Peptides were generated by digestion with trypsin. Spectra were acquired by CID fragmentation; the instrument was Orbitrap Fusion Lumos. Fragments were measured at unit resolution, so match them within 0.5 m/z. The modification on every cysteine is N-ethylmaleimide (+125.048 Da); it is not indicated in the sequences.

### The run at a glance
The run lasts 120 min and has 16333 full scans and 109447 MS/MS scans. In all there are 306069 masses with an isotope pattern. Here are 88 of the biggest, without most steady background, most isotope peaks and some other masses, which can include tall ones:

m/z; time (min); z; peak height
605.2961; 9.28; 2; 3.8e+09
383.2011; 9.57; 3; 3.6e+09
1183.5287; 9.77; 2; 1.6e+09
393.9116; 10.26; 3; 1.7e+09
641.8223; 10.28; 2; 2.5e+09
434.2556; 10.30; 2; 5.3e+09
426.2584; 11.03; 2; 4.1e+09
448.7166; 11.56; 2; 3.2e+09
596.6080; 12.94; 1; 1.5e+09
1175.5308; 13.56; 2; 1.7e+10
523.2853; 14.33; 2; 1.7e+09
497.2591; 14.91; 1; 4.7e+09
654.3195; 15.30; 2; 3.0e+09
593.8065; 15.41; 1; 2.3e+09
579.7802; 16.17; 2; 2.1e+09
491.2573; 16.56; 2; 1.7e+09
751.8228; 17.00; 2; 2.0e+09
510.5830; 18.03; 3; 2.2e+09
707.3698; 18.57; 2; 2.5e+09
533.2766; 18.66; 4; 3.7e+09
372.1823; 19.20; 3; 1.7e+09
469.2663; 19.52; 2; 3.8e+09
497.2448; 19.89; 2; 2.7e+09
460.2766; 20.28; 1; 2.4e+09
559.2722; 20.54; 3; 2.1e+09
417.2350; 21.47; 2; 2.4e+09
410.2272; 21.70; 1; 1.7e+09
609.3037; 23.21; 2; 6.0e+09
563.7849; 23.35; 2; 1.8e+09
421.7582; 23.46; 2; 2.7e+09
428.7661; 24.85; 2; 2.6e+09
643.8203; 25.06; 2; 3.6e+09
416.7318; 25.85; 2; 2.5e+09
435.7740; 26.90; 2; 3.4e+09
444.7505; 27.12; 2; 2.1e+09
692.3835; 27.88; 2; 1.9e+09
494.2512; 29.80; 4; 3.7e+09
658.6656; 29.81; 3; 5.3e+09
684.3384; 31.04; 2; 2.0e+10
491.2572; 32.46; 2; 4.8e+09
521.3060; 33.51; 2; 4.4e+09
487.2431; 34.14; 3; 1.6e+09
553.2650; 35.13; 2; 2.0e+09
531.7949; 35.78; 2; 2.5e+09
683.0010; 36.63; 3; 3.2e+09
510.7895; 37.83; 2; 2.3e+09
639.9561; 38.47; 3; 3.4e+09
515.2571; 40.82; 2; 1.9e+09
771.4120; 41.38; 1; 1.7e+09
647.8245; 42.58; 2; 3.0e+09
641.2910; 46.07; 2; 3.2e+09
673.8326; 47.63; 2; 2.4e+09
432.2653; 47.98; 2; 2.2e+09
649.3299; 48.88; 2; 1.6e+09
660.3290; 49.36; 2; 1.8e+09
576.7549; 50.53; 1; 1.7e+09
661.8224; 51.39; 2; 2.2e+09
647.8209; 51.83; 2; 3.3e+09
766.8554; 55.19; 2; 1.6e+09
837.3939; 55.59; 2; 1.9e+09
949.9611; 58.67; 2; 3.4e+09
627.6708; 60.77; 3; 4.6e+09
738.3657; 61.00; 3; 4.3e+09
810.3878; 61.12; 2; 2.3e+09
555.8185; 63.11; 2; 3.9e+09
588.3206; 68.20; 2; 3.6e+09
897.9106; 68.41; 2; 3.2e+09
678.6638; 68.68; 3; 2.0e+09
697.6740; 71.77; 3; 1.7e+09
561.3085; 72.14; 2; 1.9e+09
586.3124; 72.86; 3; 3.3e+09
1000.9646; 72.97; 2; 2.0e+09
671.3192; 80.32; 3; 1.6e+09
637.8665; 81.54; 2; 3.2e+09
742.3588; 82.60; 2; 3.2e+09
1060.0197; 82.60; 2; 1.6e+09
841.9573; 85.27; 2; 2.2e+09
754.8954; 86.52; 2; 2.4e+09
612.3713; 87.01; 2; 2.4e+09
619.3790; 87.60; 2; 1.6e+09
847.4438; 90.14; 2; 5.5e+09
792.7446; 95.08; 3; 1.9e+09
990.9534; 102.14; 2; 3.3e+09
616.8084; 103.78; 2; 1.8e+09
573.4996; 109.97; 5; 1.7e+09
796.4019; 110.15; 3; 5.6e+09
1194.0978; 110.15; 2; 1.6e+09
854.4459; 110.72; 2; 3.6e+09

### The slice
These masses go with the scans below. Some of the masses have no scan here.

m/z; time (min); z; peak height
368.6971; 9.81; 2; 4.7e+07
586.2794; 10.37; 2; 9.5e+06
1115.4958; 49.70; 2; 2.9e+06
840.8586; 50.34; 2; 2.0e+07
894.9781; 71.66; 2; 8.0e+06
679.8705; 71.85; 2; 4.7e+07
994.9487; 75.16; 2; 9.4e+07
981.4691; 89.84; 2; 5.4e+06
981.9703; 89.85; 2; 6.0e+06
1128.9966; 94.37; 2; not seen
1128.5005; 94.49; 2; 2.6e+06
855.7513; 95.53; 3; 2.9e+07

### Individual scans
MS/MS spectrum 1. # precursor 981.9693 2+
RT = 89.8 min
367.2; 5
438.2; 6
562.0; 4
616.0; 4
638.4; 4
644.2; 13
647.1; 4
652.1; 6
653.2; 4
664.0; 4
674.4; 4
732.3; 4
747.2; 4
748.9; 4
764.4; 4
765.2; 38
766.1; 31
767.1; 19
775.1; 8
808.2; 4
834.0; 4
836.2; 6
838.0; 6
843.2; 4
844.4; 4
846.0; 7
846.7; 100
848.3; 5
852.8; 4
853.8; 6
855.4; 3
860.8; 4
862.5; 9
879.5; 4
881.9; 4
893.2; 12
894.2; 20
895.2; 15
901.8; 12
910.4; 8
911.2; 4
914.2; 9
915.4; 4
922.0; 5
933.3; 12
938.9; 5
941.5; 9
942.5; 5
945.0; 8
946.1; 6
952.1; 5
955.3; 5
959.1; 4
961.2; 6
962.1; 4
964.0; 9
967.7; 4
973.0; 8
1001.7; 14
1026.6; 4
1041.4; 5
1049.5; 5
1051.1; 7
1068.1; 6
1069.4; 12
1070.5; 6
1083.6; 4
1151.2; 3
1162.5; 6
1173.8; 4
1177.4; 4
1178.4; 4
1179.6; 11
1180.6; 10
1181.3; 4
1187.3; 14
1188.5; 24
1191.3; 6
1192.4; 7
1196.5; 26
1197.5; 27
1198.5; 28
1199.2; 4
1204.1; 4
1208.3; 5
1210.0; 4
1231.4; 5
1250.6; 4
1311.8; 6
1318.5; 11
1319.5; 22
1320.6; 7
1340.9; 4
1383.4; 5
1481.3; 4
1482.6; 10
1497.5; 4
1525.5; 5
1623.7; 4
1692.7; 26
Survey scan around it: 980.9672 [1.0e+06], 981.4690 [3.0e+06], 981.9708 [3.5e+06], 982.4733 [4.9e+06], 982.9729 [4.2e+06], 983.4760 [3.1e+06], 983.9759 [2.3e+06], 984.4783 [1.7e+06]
Peptide call: AAQPLYMGESFDTIAGYK via the M+1 peak (very strong)
Ions assigned:
367.2,y3
438.2,y4
644.2,b6
652.1,y6
747.2,a7
775.1,b7
846.7,y15(2+)
914.2,y8
933.3,a9
961.2,b9
962.1,b9 13C
1177.4,b11-18
1187.3,y11
1318.5,y12

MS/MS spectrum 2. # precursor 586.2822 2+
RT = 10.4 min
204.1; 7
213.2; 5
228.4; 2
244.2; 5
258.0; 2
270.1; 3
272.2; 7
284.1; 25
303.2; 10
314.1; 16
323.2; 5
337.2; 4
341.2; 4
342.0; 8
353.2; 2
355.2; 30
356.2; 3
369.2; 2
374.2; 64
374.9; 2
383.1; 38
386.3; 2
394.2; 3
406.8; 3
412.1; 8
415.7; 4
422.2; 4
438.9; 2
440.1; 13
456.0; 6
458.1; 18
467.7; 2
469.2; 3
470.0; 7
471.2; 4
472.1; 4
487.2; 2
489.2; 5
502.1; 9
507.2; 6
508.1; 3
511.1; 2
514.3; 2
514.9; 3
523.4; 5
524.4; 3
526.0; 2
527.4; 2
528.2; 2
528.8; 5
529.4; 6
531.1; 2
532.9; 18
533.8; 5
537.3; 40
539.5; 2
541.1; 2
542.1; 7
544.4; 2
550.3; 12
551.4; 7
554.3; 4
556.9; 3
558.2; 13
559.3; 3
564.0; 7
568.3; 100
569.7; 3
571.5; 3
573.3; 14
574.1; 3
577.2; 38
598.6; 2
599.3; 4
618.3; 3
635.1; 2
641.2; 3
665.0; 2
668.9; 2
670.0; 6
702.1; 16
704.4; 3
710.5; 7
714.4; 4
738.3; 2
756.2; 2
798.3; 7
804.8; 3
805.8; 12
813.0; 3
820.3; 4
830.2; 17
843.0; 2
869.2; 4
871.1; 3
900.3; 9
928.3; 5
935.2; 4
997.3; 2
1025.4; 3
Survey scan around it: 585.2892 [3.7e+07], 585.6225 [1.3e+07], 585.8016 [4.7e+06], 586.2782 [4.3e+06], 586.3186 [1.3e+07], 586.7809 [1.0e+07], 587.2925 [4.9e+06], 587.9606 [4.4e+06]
Peptide call: CLQEAQAQR (very strong)
Ions assigned:
303.2,y2
314.1,a2
342.0,b2
374.2,y3
470.0,b3
502.1,y4
573.3,y5
574.1,y5 13C
577.2,parent-18(2+)
702.1,y6
798.3,b6
830.2,y7
869.2,b7
997.3,b8

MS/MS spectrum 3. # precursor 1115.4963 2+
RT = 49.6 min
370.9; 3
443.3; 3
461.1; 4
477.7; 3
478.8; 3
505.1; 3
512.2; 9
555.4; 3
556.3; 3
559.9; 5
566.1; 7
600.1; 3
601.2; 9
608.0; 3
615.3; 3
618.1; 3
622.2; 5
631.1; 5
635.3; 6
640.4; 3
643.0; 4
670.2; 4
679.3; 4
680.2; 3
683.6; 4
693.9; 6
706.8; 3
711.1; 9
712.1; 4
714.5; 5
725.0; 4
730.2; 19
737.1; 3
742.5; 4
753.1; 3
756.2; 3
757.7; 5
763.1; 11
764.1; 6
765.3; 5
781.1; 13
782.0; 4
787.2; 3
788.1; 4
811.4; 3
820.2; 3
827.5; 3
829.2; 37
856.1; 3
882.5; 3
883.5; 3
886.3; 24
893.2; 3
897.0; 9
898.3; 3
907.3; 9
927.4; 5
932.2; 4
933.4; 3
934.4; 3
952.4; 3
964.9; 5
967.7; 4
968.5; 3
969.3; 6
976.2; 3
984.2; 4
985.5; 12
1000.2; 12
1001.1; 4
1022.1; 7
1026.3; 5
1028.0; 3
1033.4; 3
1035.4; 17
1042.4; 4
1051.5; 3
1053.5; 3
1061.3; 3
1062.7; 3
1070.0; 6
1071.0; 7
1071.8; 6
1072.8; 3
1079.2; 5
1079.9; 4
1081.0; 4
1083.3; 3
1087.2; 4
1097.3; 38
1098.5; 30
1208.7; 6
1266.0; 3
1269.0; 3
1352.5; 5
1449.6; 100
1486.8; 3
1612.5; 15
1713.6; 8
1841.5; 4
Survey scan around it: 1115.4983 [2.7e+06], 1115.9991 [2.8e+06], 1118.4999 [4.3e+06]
Peptide call: FIQQTYPSGGEEQAQYCR (very strong)
Ions assigned:
566.1,y3
600.1,b5-18
601.2,b5-17
618.1,b5
763.1,b6-18
764.1,b6-18 13C
781.1,b6
782.0,b6 13C
893.2,y6
985.5,y16(2+)
1061.3,b10-18
1352.5,y11
1449.6,y12
1612.5,y13
1713.6,y14
1841.5,y15

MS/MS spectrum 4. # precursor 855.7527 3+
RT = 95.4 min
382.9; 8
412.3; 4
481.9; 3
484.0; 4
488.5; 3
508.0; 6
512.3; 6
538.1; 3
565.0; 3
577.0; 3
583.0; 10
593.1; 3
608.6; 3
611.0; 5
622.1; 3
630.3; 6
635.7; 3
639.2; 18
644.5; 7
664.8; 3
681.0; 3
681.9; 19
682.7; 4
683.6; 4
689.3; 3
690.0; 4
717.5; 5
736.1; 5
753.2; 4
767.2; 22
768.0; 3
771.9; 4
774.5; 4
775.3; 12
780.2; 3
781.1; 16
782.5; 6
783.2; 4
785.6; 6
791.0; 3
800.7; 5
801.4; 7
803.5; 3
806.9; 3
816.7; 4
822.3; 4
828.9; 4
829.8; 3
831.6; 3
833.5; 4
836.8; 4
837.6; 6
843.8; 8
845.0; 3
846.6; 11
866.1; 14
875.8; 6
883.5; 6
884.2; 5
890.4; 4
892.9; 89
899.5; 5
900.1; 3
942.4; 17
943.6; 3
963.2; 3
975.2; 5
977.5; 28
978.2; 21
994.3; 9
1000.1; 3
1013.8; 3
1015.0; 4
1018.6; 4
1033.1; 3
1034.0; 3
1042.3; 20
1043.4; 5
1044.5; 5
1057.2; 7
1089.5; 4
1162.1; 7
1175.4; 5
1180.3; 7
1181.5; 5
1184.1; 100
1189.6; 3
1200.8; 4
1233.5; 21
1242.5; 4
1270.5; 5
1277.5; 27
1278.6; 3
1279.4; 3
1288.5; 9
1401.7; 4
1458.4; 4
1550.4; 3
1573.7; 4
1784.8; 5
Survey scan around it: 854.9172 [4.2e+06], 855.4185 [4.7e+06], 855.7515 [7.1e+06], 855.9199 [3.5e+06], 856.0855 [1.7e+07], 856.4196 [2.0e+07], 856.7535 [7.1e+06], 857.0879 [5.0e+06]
Peptide call: VVN(-nh3)GEEAVPHSWPWQVSLQYEK (moderate)
Ions assigned:
481.9,b5
583.0,a6
593.1,b6-18
611.0,b6
639.2,y10(2+)
681.9,b7
767.2,y6
781.1,b8
866.1,y7
892.9,y14(2+)
942.4,y15(2+)
978.2,y16(2+)
994.3,y8
1042.3,y17(2+)
1180.3,y9
1184.1,y20(2+)
1233.5,y21(2+)
1277.5,y10
1278.6,y10 13C
1288.5,b12
1784.8,y14

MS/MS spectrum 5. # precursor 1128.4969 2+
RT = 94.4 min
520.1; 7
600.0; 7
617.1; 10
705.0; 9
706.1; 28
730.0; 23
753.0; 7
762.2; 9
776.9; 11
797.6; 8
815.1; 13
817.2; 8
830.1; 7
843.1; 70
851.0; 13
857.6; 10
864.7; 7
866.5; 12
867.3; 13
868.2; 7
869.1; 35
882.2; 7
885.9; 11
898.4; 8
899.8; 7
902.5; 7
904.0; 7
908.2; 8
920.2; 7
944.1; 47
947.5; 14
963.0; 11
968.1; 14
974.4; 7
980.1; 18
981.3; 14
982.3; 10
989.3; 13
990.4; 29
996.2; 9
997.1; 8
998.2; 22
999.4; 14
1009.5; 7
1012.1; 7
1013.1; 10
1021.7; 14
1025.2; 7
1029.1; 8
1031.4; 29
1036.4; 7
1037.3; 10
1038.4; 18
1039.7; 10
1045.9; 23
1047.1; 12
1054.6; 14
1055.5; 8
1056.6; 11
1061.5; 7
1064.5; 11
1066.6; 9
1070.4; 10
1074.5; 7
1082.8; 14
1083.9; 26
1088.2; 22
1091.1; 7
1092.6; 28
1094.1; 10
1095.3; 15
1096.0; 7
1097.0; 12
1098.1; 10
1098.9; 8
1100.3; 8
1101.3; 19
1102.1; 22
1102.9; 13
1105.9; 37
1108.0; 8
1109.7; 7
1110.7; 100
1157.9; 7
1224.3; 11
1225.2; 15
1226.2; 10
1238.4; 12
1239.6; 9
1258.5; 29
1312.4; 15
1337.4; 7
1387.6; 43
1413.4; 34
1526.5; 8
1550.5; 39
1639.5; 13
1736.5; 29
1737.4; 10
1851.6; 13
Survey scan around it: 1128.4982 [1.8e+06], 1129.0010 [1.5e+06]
Peptide call: SDREELITSVQEYWDEQE (very strong)
Ions assigned:
520.1,y4
600.0,b5-17
617.1,b5
706.1,y5
730.0,b6
815.1,a7
843.1,b7
869.1,y6
944.1,b8
998.2,y7
1031.4,b9
1225.2,y9
1226.2,y9 13C
1258.5,b11
1312.4,y10
1387.6,b12
1413.4,y11
1526.5,y12
1550.5,b13
1639.5,y13
1736.5,b14
1737.4,b14 13C
1851.6,b15

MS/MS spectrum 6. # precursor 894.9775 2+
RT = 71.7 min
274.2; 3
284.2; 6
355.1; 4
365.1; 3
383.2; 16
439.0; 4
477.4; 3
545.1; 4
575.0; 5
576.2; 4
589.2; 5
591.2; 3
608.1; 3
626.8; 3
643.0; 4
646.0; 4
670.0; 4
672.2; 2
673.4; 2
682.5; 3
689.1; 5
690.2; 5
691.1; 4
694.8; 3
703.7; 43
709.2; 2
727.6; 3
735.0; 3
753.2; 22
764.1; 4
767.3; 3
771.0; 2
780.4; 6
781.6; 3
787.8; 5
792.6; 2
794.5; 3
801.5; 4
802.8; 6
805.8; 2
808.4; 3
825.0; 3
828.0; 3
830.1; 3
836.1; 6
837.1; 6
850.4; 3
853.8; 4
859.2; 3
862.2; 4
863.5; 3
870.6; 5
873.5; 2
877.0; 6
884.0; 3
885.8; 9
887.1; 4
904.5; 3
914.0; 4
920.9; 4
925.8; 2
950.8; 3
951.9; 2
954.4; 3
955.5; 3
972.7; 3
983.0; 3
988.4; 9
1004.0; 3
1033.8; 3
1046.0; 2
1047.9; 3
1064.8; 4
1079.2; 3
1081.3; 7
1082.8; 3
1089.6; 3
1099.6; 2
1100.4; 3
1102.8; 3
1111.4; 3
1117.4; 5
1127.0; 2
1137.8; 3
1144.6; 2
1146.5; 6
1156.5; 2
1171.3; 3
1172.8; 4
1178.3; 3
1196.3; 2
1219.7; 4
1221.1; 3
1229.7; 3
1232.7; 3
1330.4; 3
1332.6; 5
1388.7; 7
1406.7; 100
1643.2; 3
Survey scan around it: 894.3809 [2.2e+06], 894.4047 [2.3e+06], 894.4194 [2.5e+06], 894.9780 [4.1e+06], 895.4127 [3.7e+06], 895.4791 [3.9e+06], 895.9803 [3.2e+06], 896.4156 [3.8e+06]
Peptide call: SPVVPYGTTGGLDTVAVR (very strong)
Ions assigned:
274.2,y2
284.2,b3
355.1,a4
365.1,b4-18
383.2,b4
703.7,y14(2+)
753.2,y15(2+)
885.8,parent-18(2+)
988.4,y10
1089.6,y11
1146.5,y12
1388.7,y14-18
1406.7,y14

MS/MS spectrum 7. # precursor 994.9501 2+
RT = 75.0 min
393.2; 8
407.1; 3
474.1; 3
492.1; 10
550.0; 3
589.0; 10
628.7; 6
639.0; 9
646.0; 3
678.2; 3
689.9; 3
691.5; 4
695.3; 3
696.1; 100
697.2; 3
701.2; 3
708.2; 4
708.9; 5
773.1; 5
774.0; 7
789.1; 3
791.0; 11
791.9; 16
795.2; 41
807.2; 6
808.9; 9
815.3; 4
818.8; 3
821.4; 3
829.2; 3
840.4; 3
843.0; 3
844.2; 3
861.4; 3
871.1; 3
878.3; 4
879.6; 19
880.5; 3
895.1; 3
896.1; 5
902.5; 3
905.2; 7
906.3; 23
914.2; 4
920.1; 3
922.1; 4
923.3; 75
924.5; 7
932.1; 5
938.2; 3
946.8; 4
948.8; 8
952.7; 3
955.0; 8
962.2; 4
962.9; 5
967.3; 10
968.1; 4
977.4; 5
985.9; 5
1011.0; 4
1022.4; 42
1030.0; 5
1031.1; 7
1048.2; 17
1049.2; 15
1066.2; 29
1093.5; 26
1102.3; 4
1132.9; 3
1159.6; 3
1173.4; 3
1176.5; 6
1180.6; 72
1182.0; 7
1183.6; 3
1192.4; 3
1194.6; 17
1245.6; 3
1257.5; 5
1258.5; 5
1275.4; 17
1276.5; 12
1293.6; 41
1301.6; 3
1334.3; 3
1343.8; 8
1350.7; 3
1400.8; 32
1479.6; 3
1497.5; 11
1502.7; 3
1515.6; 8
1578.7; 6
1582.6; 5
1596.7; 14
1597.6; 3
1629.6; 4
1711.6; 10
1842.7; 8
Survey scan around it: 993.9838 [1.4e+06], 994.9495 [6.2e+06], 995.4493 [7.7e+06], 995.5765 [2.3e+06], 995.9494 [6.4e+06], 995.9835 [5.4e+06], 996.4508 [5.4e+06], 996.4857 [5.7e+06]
Peptide call: TEENDGYSAVQVGFVDMK (very strong)
Ions assigned:
393.2,y3
492.1,y4
589.0,b5
639.0,y5
646.0,b6
678.2,y6-18
696.1,y6
697.2,y6 13C
791.0,b7-18
791.9,b7-17
795.2,y7
808.9,b7
815.3,y15(2+)
878.3,b8-18
896.1,b8
906.3,y8-17
923.3,y8
924.5,y8 13C
967.3,b9
1022.4,y9
1048.2,b10-18
1066.2,b10
1093.5,y10
1176.5,b11-18
1180.6,y11
1194.6,b11
1275.4,b12-18
1276.5,b12-18 13C
1293.6,b12
1343.8,y12
1400.8,y13
1479.6,b14-18
1497.5,b14
1515.6,y14
1578.7,b15-18
1596.7,b15
1597.6,b15 13C
1629.6,y15
1711.6,b16
1842.7,b17

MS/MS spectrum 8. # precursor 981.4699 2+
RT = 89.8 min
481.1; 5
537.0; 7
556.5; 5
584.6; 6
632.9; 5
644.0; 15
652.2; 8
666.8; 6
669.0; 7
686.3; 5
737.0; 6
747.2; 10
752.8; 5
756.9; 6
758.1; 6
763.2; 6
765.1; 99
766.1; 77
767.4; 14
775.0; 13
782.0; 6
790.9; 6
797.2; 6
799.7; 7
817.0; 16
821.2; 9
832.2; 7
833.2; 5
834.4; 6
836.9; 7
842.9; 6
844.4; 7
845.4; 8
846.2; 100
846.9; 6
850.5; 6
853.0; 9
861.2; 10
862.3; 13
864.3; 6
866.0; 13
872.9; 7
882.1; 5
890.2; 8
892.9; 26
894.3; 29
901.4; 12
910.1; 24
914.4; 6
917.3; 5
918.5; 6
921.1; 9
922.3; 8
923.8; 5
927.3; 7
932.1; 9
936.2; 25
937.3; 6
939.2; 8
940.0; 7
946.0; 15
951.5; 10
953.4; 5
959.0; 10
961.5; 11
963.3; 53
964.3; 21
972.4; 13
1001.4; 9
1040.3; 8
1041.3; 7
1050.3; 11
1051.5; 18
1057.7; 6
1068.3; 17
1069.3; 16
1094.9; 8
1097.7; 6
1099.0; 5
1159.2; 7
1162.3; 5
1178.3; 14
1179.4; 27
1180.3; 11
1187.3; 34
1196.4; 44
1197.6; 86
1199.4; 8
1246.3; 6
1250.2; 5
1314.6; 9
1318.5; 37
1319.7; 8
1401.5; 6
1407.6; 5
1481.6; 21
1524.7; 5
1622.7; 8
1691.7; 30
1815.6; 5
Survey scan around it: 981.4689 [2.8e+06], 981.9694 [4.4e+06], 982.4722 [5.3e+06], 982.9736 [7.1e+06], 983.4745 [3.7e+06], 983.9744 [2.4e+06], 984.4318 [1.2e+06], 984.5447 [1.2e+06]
Peptide call: AAQPLYMGESFDTIAGYK (very strong)
Ions assigned:
481.1,b5
644.0,b6
652.2,y6
747.2,a7
832.2,b8
846.2,y15(2+)
901.4,y16-18(2+)
914.4,y8
946.0,y17(2+)
961.5,b9
972.4,parent-18(2+)
1001.4,y9
1178.3,b11-17
1187.3,y11
1318.5,y12
1481.6,y13
1524.7,b14
1691.7,y15
1815.6,b17

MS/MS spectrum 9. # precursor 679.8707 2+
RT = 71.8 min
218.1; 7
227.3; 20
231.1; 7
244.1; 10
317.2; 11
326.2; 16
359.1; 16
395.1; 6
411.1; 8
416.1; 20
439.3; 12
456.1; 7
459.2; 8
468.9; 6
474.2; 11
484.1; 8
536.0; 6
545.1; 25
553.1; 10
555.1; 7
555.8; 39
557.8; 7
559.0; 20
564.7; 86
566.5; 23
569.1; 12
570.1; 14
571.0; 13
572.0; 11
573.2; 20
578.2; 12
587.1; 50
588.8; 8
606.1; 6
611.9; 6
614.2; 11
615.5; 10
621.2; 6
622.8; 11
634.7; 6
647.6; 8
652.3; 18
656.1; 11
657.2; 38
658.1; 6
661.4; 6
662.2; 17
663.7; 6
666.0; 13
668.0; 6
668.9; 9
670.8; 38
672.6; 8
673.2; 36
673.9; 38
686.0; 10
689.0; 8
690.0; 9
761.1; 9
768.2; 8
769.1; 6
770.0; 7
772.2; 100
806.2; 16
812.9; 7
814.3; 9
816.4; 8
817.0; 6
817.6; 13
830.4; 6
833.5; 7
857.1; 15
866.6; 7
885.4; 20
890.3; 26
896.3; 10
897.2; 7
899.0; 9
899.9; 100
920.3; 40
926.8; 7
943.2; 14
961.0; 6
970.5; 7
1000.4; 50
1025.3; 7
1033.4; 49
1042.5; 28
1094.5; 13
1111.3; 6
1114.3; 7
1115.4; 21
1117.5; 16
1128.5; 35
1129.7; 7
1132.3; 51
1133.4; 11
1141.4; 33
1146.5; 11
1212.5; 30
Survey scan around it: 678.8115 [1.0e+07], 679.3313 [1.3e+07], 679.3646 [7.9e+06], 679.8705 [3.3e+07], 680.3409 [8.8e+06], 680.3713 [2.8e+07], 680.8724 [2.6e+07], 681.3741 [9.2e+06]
Peptide call: MVQDIVQEVVAK (very strong)
Ions assigned:
218.1,y2
359.1,b3
416.1,y4
456.1,b4-18
545.1,y5
564.7,y10(2+)
569.1,b5-18
570.1,b5-17
587.1,b5
614.2,y11(2+)
670.8,parent-18(2+)
673.2,y6
772.2,y7
814.3,b7
885.4,y8
943.2,b8
1000.4,y9
1025.3,b9-17
1042.5,b9
1128.5,y10
1141.4,b10
1212.5,b11

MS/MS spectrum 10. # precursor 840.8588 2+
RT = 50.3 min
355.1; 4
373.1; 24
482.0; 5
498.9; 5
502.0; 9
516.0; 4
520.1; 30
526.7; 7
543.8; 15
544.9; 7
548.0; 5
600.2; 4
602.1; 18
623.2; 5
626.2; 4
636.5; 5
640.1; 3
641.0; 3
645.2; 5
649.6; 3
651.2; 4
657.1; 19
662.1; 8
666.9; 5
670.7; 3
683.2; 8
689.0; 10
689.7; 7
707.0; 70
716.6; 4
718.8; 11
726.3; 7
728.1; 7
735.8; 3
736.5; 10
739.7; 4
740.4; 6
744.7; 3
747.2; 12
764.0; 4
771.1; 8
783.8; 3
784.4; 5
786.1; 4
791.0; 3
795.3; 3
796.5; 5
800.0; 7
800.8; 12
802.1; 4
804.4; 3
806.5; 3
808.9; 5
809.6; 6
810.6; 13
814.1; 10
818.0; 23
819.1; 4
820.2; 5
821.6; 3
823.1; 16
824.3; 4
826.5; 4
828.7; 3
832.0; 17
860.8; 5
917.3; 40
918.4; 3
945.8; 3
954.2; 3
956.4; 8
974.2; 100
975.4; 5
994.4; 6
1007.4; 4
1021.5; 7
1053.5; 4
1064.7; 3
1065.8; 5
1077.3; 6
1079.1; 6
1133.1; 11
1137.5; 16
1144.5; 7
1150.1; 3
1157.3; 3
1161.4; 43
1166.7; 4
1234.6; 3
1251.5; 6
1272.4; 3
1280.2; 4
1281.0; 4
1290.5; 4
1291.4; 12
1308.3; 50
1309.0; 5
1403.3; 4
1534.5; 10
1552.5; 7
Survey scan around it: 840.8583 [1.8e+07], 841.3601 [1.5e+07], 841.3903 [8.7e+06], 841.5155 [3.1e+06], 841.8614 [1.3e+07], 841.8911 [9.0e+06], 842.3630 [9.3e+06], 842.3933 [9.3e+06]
Peptide call: CSNNYGPYHFPEK (very strong)
Ions assigned:
355.1,y3-18
373.1,y3
502.0,y4-18
516.0,a4
520.1,y4
543.8,b4
544.9,b4 13C
640.1,y5-17
657.1,y5
683.2,y11(2+)
689.0,b5-18
707.0,b5
747.2,b6-17
764.0,b6
820.2,y6
832.0,parent-18(2+)
917.3,y7
918.4,y7 13C
956.4,y8-18
974.2,y8
975.4,y8 13C
1137.5,y9
1161.4,b9
1251.5,y10
1291.4,b10-17
1308.3,b10
1534.5,b12

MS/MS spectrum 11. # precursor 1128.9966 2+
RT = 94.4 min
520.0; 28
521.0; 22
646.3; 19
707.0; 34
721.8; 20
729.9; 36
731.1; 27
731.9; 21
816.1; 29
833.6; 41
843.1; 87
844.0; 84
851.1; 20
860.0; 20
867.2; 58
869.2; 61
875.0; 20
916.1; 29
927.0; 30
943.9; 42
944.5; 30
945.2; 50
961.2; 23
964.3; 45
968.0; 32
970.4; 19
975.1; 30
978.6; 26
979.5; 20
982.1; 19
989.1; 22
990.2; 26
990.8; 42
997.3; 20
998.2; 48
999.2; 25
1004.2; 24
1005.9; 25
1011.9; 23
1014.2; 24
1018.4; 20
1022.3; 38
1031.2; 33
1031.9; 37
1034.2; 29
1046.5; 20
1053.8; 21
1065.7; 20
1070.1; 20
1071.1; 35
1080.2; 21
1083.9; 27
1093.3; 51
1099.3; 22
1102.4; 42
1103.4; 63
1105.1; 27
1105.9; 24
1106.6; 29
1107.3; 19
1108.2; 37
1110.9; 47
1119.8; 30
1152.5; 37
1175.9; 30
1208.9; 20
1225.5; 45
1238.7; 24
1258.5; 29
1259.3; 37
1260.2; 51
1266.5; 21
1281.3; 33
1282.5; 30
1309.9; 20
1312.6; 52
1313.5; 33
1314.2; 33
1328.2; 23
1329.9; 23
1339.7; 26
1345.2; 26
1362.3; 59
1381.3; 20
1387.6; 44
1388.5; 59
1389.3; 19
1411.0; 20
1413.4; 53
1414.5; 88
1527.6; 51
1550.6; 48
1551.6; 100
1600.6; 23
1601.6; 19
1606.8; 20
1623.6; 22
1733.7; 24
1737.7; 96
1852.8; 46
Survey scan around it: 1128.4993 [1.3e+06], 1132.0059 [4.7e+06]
Peptide call: SDREELITSVQEYWDEQE via the M+1 peak (weak) or SDREELITSVQ(deam)EYWDEQE (weak)
A deamidated peptide is hard to tell from a heavier isotope of the unmodified one.
Ions assigned, taking the likeliest candidate:
520.0,y4
843.1,b7
869.2,y6
944.5,b8
998.2,y7
999.2,y7 13C
1031.2,b9
1119.8,parent-18(2+)
1225.5,y9
1258.5,b11
1312.6,y10
1313.5,y10 13C
1387.6,b12
1413.4,y11
1550.6,b13

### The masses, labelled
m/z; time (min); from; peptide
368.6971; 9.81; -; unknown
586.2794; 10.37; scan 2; CLQEAQAQR
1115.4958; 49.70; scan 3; FIQQTYPSGGEEQAQYCR
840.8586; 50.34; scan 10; CSNNYGPYHFPEK
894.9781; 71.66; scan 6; SPVVPYGTTGGLDTVAVR
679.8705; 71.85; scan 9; MVQDIVQEVVAK
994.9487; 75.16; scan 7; TEENDGYSAVQVGFVDMK
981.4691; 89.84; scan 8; AAQPLYMGESFDTIAGYK
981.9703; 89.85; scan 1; AAQPLYMGESFDTIAGYK via the M+1 peak
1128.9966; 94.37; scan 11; SDREELITSVQEYWDEQE via the M+1 peak (uncertain)
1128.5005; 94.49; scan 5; SDREELITSVQEYWDEQE
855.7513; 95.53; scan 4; VVN(-nh3)GEEAVPHSWPWQVSLQYEK (uncertain)